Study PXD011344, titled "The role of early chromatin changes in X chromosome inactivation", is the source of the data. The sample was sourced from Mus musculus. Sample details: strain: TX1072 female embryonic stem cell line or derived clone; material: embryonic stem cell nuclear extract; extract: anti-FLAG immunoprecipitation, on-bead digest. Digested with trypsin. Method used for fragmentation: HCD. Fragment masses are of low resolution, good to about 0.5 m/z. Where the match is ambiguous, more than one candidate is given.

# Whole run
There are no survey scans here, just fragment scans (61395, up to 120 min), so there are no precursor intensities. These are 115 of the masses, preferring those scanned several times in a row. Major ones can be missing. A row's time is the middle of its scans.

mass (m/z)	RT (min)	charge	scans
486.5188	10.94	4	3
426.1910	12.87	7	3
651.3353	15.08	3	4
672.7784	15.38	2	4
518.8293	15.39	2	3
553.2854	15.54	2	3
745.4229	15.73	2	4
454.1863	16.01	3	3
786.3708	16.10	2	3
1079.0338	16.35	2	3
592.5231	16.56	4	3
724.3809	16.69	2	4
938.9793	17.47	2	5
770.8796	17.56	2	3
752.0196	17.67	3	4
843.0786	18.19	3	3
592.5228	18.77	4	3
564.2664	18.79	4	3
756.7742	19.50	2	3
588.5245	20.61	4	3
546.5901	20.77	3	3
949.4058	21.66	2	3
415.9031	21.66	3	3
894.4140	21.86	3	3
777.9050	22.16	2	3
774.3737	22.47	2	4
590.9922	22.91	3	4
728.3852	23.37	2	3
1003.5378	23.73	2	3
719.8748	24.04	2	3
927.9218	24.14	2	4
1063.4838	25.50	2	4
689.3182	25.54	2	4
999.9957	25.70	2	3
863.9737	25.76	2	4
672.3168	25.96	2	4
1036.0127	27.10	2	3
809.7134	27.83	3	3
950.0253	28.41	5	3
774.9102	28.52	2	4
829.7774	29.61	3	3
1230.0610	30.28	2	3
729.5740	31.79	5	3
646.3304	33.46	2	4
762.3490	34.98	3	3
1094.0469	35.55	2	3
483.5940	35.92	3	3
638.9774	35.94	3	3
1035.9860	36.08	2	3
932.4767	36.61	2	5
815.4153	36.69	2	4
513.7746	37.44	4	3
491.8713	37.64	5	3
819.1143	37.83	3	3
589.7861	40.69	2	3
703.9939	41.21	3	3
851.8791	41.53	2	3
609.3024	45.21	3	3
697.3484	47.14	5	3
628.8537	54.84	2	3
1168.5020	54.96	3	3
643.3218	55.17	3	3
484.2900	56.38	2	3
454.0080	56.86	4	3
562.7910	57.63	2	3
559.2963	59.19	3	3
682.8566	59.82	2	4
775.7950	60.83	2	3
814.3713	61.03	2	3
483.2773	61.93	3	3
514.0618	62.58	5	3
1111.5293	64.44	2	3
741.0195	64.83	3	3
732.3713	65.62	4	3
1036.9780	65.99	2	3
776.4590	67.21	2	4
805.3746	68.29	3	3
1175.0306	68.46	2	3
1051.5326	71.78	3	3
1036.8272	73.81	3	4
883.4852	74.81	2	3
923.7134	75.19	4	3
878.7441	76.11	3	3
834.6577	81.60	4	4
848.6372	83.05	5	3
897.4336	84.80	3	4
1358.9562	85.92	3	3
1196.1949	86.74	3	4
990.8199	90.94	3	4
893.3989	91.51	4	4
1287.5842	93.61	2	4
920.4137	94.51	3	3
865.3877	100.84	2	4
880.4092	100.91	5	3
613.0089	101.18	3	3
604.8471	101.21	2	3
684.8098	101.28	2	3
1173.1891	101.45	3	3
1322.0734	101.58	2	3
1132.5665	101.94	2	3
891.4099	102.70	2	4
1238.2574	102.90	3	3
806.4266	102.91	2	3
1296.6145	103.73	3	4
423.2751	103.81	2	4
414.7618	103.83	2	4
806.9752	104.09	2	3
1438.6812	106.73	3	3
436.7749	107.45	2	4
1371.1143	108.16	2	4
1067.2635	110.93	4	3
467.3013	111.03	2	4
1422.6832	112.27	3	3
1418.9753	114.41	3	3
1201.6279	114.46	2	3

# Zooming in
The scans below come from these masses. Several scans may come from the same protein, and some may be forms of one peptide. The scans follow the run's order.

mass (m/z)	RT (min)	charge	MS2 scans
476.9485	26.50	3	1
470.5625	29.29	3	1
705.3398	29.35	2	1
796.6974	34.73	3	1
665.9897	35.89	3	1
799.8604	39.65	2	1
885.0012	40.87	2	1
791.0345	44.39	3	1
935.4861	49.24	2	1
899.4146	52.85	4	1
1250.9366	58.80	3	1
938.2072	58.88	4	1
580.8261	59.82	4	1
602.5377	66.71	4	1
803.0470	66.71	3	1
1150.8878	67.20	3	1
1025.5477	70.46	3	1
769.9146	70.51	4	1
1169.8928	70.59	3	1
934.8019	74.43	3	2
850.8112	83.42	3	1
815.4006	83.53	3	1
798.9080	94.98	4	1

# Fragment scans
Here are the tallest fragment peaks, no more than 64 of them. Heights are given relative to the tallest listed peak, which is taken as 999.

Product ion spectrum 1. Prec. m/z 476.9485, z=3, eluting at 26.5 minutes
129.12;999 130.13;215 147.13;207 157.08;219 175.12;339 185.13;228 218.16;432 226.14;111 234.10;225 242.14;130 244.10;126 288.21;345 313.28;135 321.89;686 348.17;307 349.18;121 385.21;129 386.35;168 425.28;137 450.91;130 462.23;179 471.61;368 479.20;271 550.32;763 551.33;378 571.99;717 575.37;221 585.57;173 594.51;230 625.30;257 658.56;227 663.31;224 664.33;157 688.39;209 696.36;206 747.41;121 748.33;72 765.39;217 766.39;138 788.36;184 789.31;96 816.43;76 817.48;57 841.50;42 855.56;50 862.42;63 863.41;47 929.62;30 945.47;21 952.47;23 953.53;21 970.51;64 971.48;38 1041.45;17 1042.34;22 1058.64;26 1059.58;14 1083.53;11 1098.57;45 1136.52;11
Explained peaks:
129.12: y1-H2O
147.13: y1
218.16: y2
242.14: b2
288.21: y5++
462.23: y4
575.37: y5
594.51: y10++
658.56: y11++
688.39: y6
816.43: y7
929.62: y8
1058.64: y9
1059.58: y9 isotope
Sequences that fit:
1. LKEEIKILEDAK, probability 0.99
Source protein: Non-SMC condensin I complex, subunit G (Ncapg, E9PWG6)

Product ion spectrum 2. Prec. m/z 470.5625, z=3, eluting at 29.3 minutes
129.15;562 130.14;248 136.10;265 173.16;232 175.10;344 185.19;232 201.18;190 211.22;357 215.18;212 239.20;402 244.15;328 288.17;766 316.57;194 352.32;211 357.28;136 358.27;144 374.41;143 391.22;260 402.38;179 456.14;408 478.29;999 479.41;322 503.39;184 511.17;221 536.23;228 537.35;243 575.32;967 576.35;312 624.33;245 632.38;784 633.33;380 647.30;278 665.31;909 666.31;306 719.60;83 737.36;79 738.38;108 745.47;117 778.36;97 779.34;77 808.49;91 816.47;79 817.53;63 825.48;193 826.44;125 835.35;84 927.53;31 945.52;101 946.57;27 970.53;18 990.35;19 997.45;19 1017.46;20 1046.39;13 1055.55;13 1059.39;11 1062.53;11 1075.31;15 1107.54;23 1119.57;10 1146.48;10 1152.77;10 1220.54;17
Explained peaks:
136.10: Imm-Y
175.10: y1
244.15: b2
288.17: y5++
316.57: y6++
391.22: y3
478.29: y4
479.41: y4 isotope
536.23: b4
575.32: y5
576.35: y5 isotope
632.38: y6
633.33: y6 isotope
647.30: b5-H2O
665.31: b5
666.31: b5 isotope
745.47: y7
778.36: b6
835.35: b7
Sequences that fit:
1. KDYEEIGPSICR, probability 0.99
Source protein: Actin-related protein 3 (Actr3, Q99JY9)

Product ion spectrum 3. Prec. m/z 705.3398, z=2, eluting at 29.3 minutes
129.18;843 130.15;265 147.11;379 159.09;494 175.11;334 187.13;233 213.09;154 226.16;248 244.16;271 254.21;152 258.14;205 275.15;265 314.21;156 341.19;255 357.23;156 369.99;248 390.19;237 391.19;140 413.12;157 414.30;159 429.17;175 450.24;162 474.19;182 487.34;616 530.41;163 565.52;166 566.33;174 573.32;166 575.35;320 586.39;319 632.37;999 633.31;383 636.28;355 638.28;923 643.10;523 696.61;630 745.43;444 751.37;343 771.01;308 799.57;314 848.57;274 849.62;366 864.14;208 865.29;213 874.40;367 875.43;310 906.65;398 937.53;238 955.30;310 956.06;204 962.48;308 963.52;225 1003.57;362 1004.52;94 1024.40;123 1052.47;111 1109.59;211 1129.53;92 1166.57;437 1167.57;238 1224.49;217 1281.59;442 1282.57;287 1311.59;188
Same neutral mass as scan 2, in a different charge state and at about the same time. Shared peaks include scan 2's b2, y1, y3, y5, y6 and y7.
Explained peaks:
175.11: y1
226.16: b2-H2O
244.16: b2
390.19: b3-NH3
391.19: y3
575.35: y5
632.37: y6
633.31: y6 isotope
696.61: prec-H2O++
745.43: y7
874.40: y8
1003.57: y9
1004.52: y9 isotope
1166.57: y10
1167.57: y10 isotope
1281.59: y11
1282.57: y11 isotope
Sequences that fit:
1. KDYEEIGPSICR, probability 0.99
Source protein: Actin-related protein 3 (Actr3, Q99JY9)

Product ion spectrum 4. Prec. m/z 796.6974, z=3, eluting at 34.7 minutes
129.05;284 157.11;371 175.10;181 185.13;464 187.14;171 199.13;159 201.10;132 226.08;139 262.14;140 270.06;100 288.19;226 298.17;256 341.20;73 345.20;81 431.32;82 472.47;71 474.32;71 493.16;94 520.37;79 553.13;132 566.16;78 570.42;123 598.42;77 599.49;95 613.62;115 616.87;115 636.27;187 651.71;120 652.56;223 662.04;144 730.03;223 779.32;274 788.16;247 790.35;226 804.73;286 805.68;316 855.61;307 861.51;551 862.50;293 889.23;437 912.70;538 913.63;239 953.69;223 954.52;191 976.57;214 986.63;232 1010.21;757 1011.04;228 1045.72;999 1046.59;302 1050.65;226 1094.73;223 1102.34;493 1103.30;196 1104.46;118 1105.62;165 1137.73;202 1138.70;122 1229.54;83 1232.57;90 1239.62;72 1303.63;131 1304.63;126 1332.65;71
Explained peaks:
157.11: y1-H2O
175.10: y1
201.10: b2
262.14: y2
270.06: b3-H2O or y4++
288.19: b3
986.63: y17++
1094.73: y19++
Sequences that fit:
1. LSSEMN[Deamidated]TSTVNSAREELM[Oxidation]ESR, probability 0.30
2. LSSEM[Oxidation]NTSTVNSAR[Deamidated]EELMESR, probability 0.30
3. LSSEMNTSTVNSAREELM[Oxidation]ESR selected as M+1, probability 0.15
4. LSSEMNTSTVN[Deamidated]SAREELM[Oxidation]ESR, probability 0.10
5. other, probability 0.15
Source protein: Lamin-B1 (Lmnb1, P14733), if the peptide is right

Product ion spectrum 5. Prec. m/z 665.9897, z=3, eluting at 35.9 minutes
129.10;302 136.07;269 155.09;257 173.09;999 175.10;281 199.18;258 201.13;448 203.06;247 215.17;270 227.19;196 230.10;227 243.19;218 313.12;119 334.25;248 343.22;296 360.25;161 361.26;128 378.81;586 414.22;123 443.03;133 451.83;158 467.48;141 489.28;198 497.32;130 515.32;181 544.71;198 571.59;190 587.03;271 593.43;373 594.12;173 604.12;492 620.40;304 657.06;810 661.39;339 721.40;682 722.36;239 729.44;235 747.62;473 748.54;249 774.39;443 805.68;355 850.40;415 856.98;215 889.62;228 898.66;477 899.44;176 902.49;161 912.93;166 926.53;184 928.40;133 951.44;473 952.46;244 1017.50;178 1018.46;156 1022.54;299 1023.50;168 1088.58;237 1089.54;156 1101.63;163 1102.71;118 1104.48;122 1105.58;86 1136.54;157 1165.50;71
Explained peaks:
129.10: y1-H2O
173.09: a2
201.13: b2
343.22: y3-NH3
360.25: y3
489.28: y4
620.40: y5
721.40: y6
722.36: y6 isotope
774.39: a9
850.40: y7
889.62: y18-H2O++
898.66: y18++
951.44: y8
952.46: y8 isotope
1022.54: y9
1023.50: y9 isotope
Sequences that fit:
1. TVPGASTTSTAATETMENVK, probability 0.90
Source protein: TATA-box binding protein associated factor 4 (Taf4, E9QAP7)

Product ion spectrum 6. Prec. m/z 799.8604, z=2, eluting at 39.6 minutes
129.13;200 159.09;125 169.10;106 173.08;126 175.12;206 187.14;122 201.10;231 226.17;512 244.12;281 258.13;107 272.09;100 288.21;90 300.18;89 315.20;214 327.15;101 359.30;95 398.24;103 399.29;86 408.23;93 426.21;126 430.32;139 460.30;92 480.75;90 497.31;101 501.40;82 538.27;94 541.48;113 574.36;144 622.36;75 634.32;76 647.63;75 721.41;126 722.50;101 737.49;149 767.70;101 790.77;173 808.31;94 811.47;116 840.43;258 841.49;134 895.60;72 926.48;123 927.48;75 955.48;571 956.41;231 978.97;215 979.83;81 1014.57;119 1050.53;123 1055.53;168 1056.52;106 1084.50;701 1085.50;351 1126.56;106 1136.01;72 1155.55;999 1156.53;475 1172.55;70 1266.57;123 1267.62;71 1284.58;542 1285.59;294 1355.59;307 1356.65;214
Explained peaks:
175.12: y1
226.17: b3-H2O
244.12: b3
288.21: y2
315.20: b4
359.30: y3
426.21: b5-H2O
460.30: y4
497.31: b6-H2O
574.36: y5
737.49: y6
790.77: prec-H2O++
840.43: y7
841.49: y7 isotope
955.48: y8
956.41: y8 isotope
1084.50: y9
1085.50: y9 isotope
1155.55: y10
1156.53: y10 isotope
1266.57: y11-H2O
1284.58: y11
1285.59: y11 isotope
1355.59: y12
1356.65: y12 isotope
Sequences that fit:
1. GSVAEAEDCYNTALR, probability 0.99
Source protein: UDP-N-acetylglucosamine--peptide N-acetylglucosaminyltransferase 110 kDa subunit (Ogt, Q8CGY8)

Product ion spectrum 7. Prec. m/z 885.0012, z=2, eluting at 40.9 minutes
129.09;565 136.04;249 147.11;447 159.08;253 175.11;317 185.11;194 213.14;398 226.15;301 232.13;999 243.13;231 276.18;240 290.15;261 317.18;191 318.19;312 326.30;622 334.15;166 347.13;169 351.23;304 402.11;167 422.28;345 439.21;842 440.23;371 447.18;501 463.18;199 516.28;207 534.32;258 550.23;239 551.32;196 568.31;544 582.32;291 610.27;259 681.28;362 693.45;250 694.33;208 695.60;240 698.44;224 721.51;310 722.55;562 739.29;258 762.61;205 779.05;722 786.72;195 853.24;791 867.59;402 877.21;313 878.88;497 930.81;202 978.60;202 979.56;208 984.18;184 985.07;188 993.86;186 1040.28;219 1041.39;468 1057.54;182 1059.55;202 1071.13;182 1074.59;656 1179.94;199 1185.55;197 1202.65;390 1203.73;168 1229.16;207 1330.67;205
Explained peaks:
129.09: y1-H2O
147.11: y1
185.11: a2
213.14: b2
317.18: y3
326.30: b3
439.21: b4
550.23: b5-NH3
695.60: b6
722.55: y13++
762.61: b14++
779.05: y14++
979.56: b9
1057.54: y10-NH3
1074.59: y10
1185.55: y11-NH3
1202.65: y11
1203.73: y11 isotope
1330.67: y12
Sequences that fit:
1. VLLLQQGLNDRSDAVK, probability 0.99
Source protein: Non-SMC condensin I complex, subunit G (Ncapg, E9PWG6)

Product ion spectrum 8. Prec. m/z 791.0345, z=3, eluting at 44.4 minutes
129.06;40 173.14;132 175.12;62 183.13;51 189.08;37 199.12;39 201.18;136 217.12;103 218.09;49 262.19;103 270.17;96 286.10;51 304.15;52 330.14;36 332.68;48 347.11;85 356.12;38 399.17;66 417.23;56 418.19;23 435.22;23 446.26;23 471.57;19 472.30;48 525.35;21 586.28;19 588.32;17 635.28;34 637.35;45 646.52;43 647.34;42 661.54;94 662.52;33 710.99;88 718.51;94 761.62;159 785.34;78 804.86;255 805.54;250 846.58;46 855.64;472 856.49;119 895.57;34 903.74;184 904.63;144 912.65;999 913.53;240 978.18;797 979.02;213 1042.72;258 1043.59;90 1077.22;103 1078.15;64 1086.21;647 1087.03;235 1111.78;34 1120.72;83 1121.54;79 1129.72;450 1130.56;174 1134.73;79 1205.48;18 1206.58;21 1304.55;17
Explained peaks:
173.14: a2
175.12: y1
183.13: b2-H2O
201.18: b2
262.19: y2
270.17: b3-H2O
399.17: b4-H2O
417.23: b4
525.35: y8++
635.28: y5
661.54: y11++
710.99: y12++
761.62: y13++
785.34: prec-H2O+++
804.86: y14++ or b15++
846.58: y15-H2O++
855.64: y15++
903.74: y16-H2O++ or y16-NH3++
912.65: y16++
978.18: y17++
1042.72: y18++
1077.22: y19-H2O++
1086.21: y19++
1120.72: y9 or y20-H2O++
1129.72: y20++
Sequences that fit:
1. LSSEMNTSTVNSAREELMESR, probability 0.99
Source protein: Lamin-B1 (Lmnb1, P14733)

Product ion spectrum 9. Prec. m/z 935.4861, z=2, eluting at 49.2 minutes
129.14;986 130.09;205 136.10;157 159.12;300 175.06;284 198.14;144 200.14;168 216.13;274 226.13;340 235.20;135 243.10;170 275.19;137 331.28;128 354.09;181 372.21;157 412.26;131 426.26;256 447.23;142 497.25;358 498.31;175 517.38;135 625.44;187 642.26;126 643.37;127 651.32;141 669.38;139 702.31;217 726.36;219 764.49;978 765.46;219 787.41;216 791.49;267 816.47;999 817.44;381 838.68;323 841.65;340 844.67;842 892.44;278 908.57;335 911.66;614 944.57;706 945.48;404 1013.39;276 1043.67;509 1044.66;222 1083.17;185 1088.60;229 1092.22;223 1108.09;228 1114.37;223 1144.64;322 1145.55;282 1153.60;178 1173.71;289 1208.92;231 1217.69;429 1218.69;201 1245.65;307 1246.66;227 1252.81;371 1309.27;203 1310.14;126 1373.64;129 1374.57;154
Explained peaks:
175.06: y1
426.26: b4
497.25: b5
517.38: y4
625.44: b6
702.31: y6-NH3
726.36: b7
787.41: y14++
816.47: y7
817.44: y7 isotope
944.57: y8
945.48: y8 isotope
1043.67: y9
1044.66: y9 isotope
1144.64: y10
1145.55: y10 isotope
1245.65: y11
1246.66: y11 isotope
1373.64: y12
Sequences that fit:
1. [Gln->pyro-Glu]-QVSQAQTTVQPTTTLQR, probability 0.99
Source protein: TATA-box binding protein associated factor 4 (Taf4, E9QAP7)

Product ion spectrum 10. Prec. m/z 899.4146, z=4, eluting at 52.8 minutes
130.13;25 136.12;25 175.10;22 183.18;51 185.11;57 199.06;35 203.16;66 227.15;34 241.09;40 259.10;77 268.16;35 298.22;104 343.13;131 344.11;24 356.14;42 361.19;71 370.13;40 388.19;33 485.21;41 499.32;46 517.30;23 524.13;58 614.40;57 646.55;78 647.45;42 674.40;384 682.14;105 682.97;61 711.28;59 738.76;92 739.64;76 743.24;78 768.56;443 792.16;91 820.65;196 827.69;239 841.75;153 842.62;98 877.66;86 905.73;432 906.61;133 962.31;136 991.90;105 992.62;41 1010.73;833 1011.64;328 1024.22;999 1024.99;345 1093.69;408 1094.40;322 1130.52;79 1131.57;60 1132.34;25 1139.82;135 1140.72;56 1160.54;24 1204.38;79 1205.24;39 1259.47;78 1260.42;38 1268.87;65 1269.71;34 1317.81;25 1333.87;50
Explained peaks:
185.11: b2-H2O
203.16: b2
298.22: b3-H2O
343.13: y3
674.40: y18+++
877.66: y15++
905.73: y16++
962.31: y17++ or b17-H2O++
1010.73: y18++
1139.82: y20++
1333.87: y23++
Sequences that fit:
1. TTIPEEEEEEEEEPIGVAVEEERFHQ[Deamidated]QGAPR, probability 0.50
2. TTIPEEEEEEEEEPIGVAVEEERFHQQ[Deamidated]GAPR, probability 0.40
The peaks do not settle the modification site.
Source protein: Lamin-B1 (Lmnb1, P14733)

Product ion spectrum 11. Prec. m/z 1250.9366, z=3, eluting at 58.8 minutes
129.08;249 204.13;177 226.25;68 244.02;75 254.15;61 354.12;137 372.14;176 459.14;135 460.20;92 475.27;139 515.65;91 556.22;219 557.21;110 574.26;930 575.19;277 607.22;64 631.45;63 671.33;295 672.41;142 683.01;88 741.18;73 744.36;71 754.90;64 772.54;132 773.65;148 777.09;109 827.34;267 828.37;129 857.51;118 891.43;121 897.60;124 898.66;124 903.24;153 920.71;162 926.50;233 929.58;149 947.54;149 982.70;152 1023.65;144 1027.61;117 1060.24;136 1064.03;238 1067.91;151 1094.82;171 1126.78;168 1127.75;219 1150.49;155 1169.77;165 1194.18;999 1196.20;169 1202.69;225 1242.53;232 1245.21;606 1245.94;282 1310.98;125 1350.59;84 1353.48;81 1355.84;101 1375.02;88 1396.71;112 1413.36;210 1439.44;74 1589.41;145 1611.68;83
Explained peaks:
129.08: y1-H2O
204.13: y2
226.25: b3-NH3
354.12: b4-H2O
372.14: b4
459.14: b5
556.22: b6-H2O
574.26: b6
671.33: b7
827.34: b9
828.37: b9 isotope
926.50: b10
929.58: b19++
947.54: y16++
1027.61: b11 or y28+++
1242.53: a13
1245.21: prec-H2O+++
1413.36: y25++
1439.44: y12
1589.41: y29++
Sequences that fit:
1. GGKESDPGVVTQDVNTTTAVLQNENEYMTPVR[Deamidated]DGK, probability 0.45
2. GGKESDPGVVTQDVNTTTAVLQNEN[Deamidated]EYMTPVRDGK, probability 0.05
3. other, probability 0.50
The peaks do not settle the modification site.
Source protein: Non-SMC condensin I complex, subunit G (Ncapg, E9PWG6), if the peptide is right

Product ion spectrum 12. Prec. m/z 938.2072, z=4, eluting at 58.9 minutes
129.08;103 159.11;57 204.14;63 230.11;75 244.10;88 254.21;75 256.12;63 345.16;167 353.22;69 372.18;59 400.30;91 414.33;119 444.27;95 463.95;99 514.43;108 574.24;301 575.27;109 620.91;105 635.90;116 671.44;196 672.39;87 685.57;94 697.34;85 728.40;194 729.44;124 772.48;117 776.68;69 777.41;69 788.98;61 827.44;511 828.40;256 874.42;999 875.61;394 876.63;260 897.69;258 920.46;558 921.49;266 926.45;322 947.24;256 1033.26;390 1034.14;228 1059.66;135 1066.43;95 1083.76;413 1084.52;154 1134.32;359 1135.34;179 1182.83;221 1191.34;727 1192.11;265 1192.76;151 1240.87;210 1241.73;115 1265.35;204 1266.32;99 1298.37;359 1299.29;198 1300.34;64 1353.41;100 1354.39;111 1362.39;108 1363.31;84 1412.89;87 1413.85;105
Explained peaks:
129.08: y1-H2O
204.14: y2
230.11: b5++
372.18: b4
414.33: b9++
463.95: b10++
514.43: b11++
574.24: b6
575.27: b6 isotope
635.90: b13++
671.44: y6
672.39: y6 isotope
685.57: b14++
728.40: b8
772.48: y7
827.44: b9
828.40: b9 isotope
897.69: y15++
920.46: b19-H2O++
926.45: b10
947.24: y16++
1033.26: y18++
1059.66: y29+++
1083.76: y19++
1134.32: y20++
1191.34: y21++
1240.87: y22++
1298.37: y23++
1353.41: y24-H2O++
1362.39: y24++
1412.89: y25++
Sequences that fit:
1. GGKESDPGVVTQDVNTTTAVLQNENEYMTPVRDGK, probability 0.99
Source protein: Non-SMC condensin I complex, subunit G (Ncapg, E9PWG6)

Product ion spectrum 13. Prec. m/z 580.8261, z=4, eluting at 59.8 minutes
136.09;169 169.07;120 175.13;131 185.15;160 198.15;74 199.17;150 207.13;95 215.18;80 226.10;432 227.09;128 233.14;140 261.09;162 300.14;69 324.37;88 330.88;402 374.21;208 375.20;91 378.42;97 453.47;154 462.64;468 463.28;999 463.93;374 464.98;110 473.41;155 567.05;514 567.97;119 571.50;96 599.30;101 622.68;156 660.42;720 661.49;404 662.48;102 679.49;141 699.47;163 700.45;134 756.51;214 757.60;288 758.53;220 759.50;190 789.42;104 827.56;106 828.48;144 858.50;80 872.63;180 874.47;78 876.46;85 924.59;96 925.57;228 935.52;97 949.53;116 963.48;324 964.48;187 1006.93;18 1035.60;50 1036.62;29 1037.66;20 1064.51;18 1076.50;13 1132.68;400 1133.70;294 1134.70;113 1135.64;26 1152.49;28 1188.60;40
Explained peaks:
136.09: Imm-Y
175.13: y1
330.88: y5++
378.42: y9+++
453.47: y11+++
567.05: y9++
660.42: y5
661.49: y5 isotope
679.49: y11++
757.60: y13-H2O++
759.50: y6
789.42: b6
858.50: b7-H2O
872.63: y7
876.46: b7
935.52: a8 or y16-H2O++
963.48: b8
964.48: b8 isotope
1035.60: y8
1036.62: y8 isotope
1132.68: y9
1133.70: y9 isotope
1188.60: b10
Sequences that fit:
1. LYRELNSSPQPYLVPFLKR, probability 0.99
Source protein: TATA-box binding protein associated factor 4 (Taf4, E9QAP7)

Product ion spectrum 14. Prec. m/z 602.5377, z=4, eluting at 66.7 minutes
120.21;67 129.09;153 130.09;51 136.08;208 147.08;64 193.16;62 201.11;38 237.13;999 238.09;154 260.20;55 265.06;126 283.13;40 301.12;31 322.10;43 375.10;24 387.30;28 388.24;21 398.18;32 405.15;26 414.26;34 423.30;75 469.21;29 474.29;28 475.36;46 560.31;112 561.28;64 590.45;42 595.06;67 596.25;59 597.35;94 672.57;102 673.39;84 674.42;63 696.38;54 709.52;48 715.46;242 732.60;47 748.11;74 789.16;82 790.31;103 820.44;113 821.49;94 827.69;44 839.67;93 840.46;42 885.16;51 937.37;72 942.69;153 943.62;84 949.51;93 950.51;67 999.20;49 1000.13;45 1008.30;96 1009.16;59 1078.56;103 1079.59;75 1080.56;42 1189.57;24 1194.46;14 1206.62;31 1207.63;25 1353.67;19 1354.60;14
Explained peaks:
120.21: Imm-F
129.09: y1-H2O
136.08: Imm-Y
147.08: y1
237.13: a2
260.20: y2
265.06: b2
322.10: b3
375.10: b4-H2O
405.15: y3-H2O
423.30: y3
475.36: y7++
560.31: y4
672.57: y16+++
673.39: y5
820.44: y6
827.69: y13++
885.16: y14++
942.69: y15++
949.51: y7
950.51: y7 isotope
1008.30: y16++
1078.56: y8
1079.59: y8 isotope
1189.57: y9-NH3
1206.62: y9
1207.63: y9 isotope
1353.67: y10
1354.60: y10 isotope
Sequences that fit:
1. TYGAMDDKTAFQEEFIHYLK, probability 0.99
Source protein: Non-SMC condensin I complex, subunit G (Ncapg, E9PWG6)

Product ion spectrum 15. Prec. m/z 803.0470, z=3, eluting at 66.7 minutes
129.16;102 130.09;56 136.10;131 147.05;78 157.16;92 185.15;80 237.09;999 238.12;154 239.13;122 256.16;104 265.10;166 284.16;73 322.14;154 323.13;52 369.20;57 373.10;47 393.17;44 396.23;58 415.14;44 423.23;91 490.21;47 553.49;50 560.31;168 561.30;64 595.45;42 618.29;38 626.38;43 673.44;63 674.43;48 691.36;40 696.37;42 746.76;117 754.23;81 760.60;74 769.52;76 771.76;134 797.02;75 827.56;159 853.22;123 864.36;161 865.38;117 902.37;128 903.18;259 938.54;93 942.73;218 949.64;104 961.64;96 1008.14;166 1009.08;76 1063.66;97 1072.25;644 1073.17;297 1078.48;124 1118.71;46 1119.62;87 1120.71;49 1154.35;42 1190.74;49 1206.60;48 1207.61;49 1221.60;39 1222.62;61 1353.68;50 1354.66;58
The same neutral mass as scan 14, at another charge and at about the same time. Recurring here: scan 14's y5, y7, y8, y9, y10, y13++, y15++ and y16++.
Explained peaks:
129.16: y1-H2O
136.10: Imm-Y
147.05: y1
237.09: a2
265.10: b2
322.14: b3
393.17: b4
423.23: y3
560.31: y4
561.30: y4 isotope
673.44: y5
754.23: b7
827.56: y13++
864.36: b8-H2O
942.73: y15++
949.64: y7
1008.14: y16++
1072.25: y18++
1078.48: y8
1206.60: y9
1353.68: y10
Sequences that fit:
1. TYGAMDDKTAFQEEFIHYLK, probability 0.99
Source protein: Non-SMC condensin I complex, subunit G (Ncapg, E9PWG6)

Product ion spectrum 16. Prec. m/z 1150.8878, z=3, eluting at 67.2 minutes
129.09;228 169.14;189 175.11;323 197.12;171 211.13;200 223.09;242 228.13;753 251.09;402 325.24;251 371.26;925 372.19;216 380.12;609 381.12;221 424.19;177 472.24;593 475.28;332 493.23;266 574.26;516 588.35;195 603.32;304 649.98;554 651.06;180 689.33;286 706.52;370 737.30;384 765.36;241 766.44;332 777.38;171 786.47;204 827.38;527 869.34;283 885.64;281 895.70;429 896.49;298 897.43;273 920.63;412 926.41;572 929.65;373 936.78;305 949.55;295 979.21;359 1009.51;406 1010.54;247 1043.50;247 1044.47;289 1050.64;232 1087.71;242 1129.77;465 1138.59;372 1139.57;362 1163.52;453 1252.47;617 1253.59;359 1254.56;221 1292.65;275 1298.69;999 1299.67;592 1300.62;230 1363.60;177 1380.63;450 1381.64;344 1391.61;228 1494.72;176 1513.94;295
Explained peaks:
175.11: y1
371.26: y3
472.24: y4
574.26: b6
603.32: y5
766.44: y6
827.38: b9
920.63: b19-H2O++
926.41: b10
929.65: b19++
979.21: b20++
1009.51: y8
1138.59: y9
1252.47: y10
1253.59: y10 isotope
1363.60: y11-NH3
1380.63: y11
1381.64: y11 isotope
Sequences that fit:
1. GGKESDPGVVTQDVNTTTAVLQNENEYMTPVR selected as M+1, probability 0.65
2. GGKESDPGVVTQDVNTTTAVLQN[Deamidated]ENEYMTPVR, probability 0.15
3. GGKESDPGVVTQDVNTTTAVLQNEN[Deamidated]EYMTPVR, probability 0.15
Deamidation and a 13C precursor both add about 1 Da.
Source protein: Non-SMC condensin I complex, subunit G (Ncapg, E9PWG6)

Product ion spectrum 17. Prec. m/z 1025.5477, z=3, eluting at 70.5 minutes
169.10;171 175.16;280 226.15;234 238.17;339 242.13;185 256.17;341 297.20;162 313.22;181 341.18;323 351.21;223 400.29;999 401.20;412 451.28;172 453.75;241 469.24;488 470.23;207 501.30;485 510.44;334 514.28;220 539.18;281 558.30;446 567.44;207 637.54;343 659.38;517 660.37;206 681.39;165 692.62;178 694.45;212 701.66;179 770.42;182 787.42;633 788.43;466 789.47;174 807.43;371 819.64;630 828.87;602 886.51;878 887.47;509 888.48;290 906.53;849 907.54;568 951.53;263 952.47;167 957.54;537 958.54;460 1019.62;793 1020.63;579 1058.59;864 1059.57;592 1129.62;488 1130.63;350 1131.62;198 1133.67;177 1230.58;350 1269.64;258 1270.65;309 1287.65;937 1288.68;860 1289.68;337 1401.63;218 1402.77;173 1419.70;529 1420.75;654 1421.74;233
Explained peaks:
175.16: y1
242.13: b3
313.22: a4
341.18: b4
400.29: y3
451.28: b5-H2O
453.75: b9++
469.24: b5
470.23: b5 isotope
501.30: y4
558.30: y5
567.44: b12++
659.38: y6
660.37: y6 isotope
694.45: b7
770.42: y7-NH3
787.42: y7
807.43: b8
828.87: y17++ or b18-H2O++
886.51: y8
887.47: y8 isotope
906.53: b9
907.54: b9 isotope
957.54: y9
1019.62: b10
1020.63: b10 isotope
1058.59: y10
1129.62: y11
1130.63: y11 isotope
1133.67: b12
1230.58: y12
1269.64: y13-H2O
1287.65: y13
1288.68: y13 isotope
1419.70: b15
Sequences that fit:
1. SPGVQPQLVLGGSAQPASLGTATAVQTGTPQR, probability 0.99
Source protein: TATA-box binding protein associated factor 4 (Taf4, E9QAP7)

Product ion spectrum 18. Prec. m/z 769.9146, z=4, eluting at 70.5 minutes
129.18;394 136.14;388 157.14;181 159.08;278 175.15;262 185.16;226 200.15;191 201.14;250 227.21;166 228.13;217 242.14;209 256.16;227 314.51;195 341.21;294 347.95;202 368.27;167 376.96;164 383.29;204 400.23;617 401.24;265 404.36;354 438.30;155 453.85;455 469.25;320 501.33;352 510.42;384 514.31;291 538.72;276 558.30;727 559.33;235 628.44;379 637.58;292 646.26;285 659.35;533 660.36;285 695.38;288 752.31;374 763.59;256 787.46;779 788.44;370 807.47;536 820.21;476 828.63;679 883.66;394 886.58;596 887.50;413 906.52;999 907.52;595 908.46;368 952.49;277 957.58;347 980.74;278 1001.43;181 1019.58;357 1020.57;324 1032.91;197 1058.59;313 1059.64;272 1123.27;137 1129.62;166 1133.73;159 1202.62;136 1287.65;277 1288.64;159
Explained peaks:
157.14: a2 or y1-H2O
175.15: y1
185.16: b2
242.14: b3
341.21: b4
383.29: y3-NH3
400.23: y3
469.25: b5
501.33: y4
558.30: y5
559.33: y5 isotope
659.35: y6
660.36: y6 isotope
787.46: y7
788.44: y7 isotope
807.47: b8
828.63: y17++
886.58: y8
887.50: y8 isotope
906.52: b9
907.52: b9 isotope
957.58: y9
1019.58: b10
1058.59: y10
1129.62: y11
1133.73: b12
1202.62: b13-H2O
1287.65: y13
1288.64: y13 isotope
Sequences that fit:
1. SPGVQPQLVLGGSAQPASLGTATAVQTGTPQR selected as M+2, probability 0.98
Source protein: TATA-box binding protein associated factor 4 (Taf4, E9QAP7)

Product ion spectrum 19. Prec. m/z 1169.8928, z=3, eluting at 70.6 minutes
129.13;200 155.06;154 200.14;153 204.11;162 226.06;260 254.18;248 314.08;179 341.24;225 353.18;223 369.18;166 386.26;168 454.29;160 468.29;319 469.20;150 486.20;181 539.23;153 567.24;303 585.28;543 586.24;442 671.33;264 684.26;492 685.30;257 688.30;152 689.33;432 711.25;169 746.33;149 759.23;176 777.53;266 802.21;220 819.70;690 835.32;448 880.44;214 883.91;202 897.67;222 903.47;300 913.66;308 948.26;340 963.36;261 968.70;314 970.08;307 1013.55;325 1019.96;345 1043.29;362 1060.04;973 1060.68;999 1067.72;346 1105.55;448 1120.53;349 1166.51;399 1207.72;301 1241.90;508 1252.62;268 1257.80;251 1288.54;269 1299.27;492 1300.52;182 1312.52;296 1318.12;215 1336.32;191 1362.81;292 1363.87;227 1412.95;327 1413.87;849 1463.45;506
Compared with scan 12, the neutral mass is about 242.14 Da lighter. The peaks in common include that scan's y2, y6, y15++ and y25++. Shifted by that mass: that scan's b8 to 486.20 (b5 here), b9 to 585.28 (b6 here), b10 to 684.26 (b7 here).
Explained peaks:
129.13: y1-H2O
204.11: y2
314.08: b3-H2O
468.29: b5-H2O
486.20: b5
585.28: b6
671.33: y6
684.26: b7
685.30: b7 isotope
689.33: y18+++
897.67: y15++
903.47: y8
913.66: b9
1241.90: b12
1412.95: y25++
Sequences that fit:
1. ESDPGVVTQDVNTTTAVLQNENEYMTPVRDGK, probability 0.90
Source protein: Non-SMC condensin I complex, subunit G (Ncapg, E9PWG6)

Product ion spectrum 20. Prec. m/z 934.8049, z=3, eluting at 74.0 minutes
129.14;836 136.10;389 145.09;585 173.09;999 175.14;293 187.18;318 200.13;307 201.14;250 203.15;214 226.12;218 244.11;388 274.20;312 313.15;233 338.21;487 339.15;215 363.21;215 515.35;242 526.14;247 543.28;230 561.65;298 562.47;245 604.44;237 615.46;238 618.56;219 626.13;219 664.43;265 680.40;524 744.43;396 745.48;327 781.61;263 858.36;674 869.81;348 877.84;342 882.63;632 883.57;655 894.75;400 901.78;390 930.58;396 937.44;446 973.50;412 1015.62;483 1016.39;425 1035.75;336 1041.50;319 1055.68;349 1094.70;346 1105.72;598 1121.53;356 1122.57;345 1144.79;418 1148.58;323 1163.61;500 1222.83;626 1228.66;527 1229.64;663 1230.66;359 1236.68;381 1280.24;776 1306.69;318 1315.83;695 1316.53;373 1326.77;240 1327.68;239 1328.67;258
Explained peaks:
129.14: y1-H2O
136.10: Imm-Y
203.15: a2
515.35: b5
526.14: y9++
561.65: y10++ or y15+++
626.13: y11++
680.40: y6
858.36: b8 or y23+++
937.44: y8
973.50: b9
1121.53: y10
1144.79: y20++
1222.83: y22++
1328.67: b24++
Sequences that fit:
1. VMKGVDDLDFFIGDEAIEKPTYATK, probability 0.90
Source protein: Actin-related protein 3 (Actr3, Q99JY9)

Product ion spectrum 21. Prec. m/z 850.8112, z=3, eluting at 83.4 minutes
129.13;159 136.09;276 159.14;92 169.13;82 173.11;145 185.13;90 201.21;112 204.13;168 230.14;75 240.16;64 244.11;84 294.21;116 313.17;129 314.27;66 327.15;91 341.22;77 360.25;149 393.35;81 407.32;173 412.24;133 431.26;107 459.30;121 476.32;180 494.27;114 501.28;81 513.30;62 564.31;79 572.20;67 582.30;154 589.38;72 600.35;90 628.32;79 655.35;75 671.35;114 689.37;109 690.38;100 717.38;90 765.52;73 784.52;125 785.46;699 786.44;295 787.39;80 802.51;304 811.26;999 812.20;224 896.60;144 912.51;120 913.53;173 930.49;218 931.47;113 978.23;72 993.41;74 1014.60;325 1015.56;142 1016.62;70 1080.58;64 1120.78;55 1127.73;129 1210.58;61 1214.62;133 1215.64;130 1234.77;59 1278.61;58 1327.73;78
Explained peaks:
129.13: y1-H2O
173.11: b2
204.13: y2
230.14: y5++
244.11: b3
294.21: y6++
313.17: b4-H2O
360.25: y4
393.35: y8++
412.24: b5-H2O
459.30: y5
513.30: b6-H2O
564.31: y11++
600.35: b7-H2O
655.35: y13-H2O++
671.35: b8-H2O or y7-NH3
689.37: b8
784.52: b9-H2O
785.46: y8
786.44: y8 isotope
802.51: b9
811.26: y16++
896.60: y9-NH3
912.51: b10-H2O
913.53: y9
930.49: b10
1014.60: y10
1015.56: y10 isotope
1127.73: y11
1214.62: y12
1327.73: y13
Sequences that fit:
1. TAASVTSALQPPVISLTQPTQVGVGK, probability 0.99
Source protein: TATA-box binding protein associated factor 4 (Taf4, E9QAP7)

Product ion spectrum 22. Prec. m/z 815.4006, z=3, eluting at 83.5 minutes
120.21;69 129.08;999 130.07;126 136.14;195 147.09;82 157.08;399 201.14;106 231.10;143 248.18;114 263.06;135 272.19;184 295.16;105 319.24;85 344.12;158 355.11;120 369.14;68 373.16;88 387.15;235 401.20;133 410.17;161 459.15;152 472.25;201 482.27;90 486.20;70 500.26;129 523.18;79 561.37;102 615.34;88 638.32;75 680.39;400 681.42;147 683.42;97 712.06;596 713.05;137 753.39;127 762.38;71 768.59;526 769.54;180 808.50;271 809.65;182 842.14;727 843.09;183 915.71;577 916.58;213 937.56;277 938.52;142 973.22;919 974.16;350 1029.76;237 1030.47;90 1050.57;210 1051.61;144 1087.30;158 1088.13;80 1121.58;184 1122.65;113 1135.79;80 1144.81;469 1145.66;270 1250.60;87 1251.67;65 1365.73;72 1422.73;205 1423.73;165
Relative to scan 20, the neutral mass is about 358.21 Da lighter. Recurring here: scan 20's y6, y8, y10 and y20++. Moved by the same mass: scan 20's b5 to 157.08 (b2 here), b9 to 615.34 (b6 here).
Explained peaks:
120.21: Imm-F
129.08: a2 or y1-H2O
136.14: Imm-Y
147.09: y1
157.08: b2
231.10: y2-NH3
248.18: y2
272.19: b3
319.24: y3
369.14: b4-H2O
387.15: b4
472.25: a5
482.27: y4
500.26: b5
561.37: y10++
615.34: b6
680.39: y6
681.42: y6 isotope
683.42: y12++
712.06: y13++
762.38: b7
768.59: y14++
808.50: y7
809.65: y7 isotope
842.14: y15++
915.71: y16++
937.56: y8
938.52: y8 isotope
973.22: y17++
1029.76: y18++
1050.57: y9
1051.61: y9 isotope
1087.30: y19++
1121.58: y10
1122.65: y10 isotope
1135.79: y20-H2O++
1144.81: y20++
1250.60: y11
1251.67: y11 isotope
1365.73: y12
1422.73: y13
1423.73: y13 isotope
Sequences that fit:
1. GVDDLDFFIGDEAIEKPTYATK, probability 0.99
Source protein: Actin-related protein 3 (Actr3, Q99JY9)

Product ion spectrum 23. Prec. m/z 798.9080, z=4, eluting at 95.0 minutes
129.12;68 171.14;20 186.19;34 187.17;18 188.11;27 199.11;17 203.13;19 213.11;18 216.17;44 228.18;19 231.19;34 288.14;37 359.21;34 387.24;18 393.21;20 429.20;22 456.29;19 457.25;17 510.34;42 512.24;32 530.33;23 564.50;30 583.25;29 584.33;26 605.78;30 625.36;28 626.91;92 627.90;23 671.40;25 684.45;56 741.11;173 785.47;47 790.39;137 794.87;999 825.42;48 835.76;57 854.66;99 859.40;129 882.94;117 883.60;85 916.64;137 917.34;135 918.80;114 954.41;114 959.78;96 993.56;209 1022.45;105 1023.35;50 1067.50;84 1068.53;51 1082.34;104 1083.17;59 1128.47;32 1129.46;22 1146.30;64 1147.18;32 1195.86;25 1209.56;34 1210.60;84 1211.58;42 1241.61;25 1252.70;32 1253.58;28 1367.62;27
Explained peaks:
188.11: a2
216.17: b2
429.20: b4-NH3
510.34: y4
530.33: b5-NH3
625.36: y5
626.91: y11++
671.40: b7-H2O
684.45: y12++
741.11: y13++
785.47: b8-H2O
790.39: b22+++
825.42: y7
854.66: y15++
859.40: y23+++
882.94: y24+++
916.64: y25+++
918.80: y16++
954.41: y8
959.78: y26+++ or y17-NH3++
993.56: y27+++
1022.45: y28+++
1067.50: y9
1068.53: y9 isotope
1082.34: y19++
1128.47: b11-NH3
1129.46: b11-NH3 isotope
1146.30: y20++
1241.61: b12-NH3
1367.62: y12
Sequences that fit:
1. QSTETAANVKDLVQNLLDGKIEAEDFTSR, probability 0.99
Source protein: TATA-box binding protein associated factor 4 (Taf4, E9QAP7)

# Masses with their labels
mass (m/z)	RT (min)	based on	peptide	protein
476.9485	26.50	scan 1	LKEEIKILEDAK	Ncapg
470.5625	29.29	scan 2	KDYEEIGPSICR	Actr3
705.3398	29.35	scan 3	KDYEEIGPSICR	Actr3
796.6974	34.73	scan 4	LSSEMN[Deamidated]TSTVNSAREELM[Oxidation]ESR (only a guess)	Lmnb1, if the peptide is right
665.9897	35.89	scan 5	TVPGASTTSTAATETMENVK	Taf4
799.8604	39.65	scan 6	GSVAEAEDCYNTALR	Ogt
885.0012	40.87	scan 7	VLLLQQGLNDRSDAVK	Ncapg
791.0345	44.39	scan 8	LSSEMNTSTVNSAREELMESR	Lmnb1
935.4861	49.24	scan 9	[Gln->pyro-Glu]-QVSQAQTTVQPTTTLQR	Taf4
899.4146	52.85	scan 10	TTIPEEEEEEEEEPIGVAVEEERFHQ[Deamidated]QGAPR (site uncertain)	Lmnb1
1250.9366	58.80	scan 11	GGKESDPGVVTQDVNTTTAVLQNENEYMTPVR[Deamidated]DGK (only a guess)	Ncapg, if the peptide is right
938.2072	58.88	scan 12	GGKESDPGVVTQDVNTTTAVLQNENEYMTPVRDGK	Ncapg
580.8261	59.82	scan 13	LYRELNSSPQPYLVPFLKR	Taf4
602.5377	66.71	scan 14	TYGAMDDKTAFQEEFIHYLK	Ncapg
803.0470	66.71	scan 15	TYGAMDDKTAFQEEFIHYLK	Ncapg
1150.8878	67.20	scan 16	GGKESDPGVVTQDVNTTTAVLQNENEYMTPVR selected as M+1 (uncertain)	Ncapg
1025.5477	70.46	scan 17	SPGVQPQLVLGGSAQPASLGTATAVQTGTPQR	Taf4
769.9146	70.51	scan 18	SPGVQPQLVLGGSAQPASLGTATAVQTGTPQR selected as M+2	Taf4
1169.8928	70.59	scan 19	ESDPGVVTQDVNTTTAVLQNENEYMTPVRDGK	Ncapg
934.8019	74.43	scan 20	VMKGVDDLDFFIGDEAIEKPTYATK	Actr3
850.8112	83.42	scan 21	TAASVTSALQPPVISLTQPTQVGVGK	Taf4
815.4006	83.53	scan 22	GVDDLDFFIGDEAIEKPTYATK	Actr3
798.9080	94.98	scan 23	QSTETAANVKDLVQNLLDGKIEAEDFTSR	Taf4

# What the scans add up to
- Scans 1, 7, 12, 14, 15, 16 and 19: 6 peptides of Non-SMC condensin I complex, subunit G (Ncapg, E9PWG6). These scans cover residues 34-53, 247-262, 519-530 and 895-929 of its 1004 residues. Scan 11 may belong here too.
- Scans 2, 3, 20 and 22: 3 peptides of Actin-related protein 3 (Actr3, Q99JY9). These scans cover residues 51-75 and 398-409 of its 418 residues.
- Scans 5, 9, 13, 17, 18, 21 and 23: 6 peptides of TATA-box binding protein associated factor 4 (Taf4, E9QAP7). These scans cover residues 484-552, 570-617 and 666-691 of its 1042 residues.
- Scans 8 and 10: 2 peptides of Lamin-B1 (Lmnb1, P14733). These scans cover residues 278-298 and 549-579 of its 588 residues. Scan 4 may belong here too.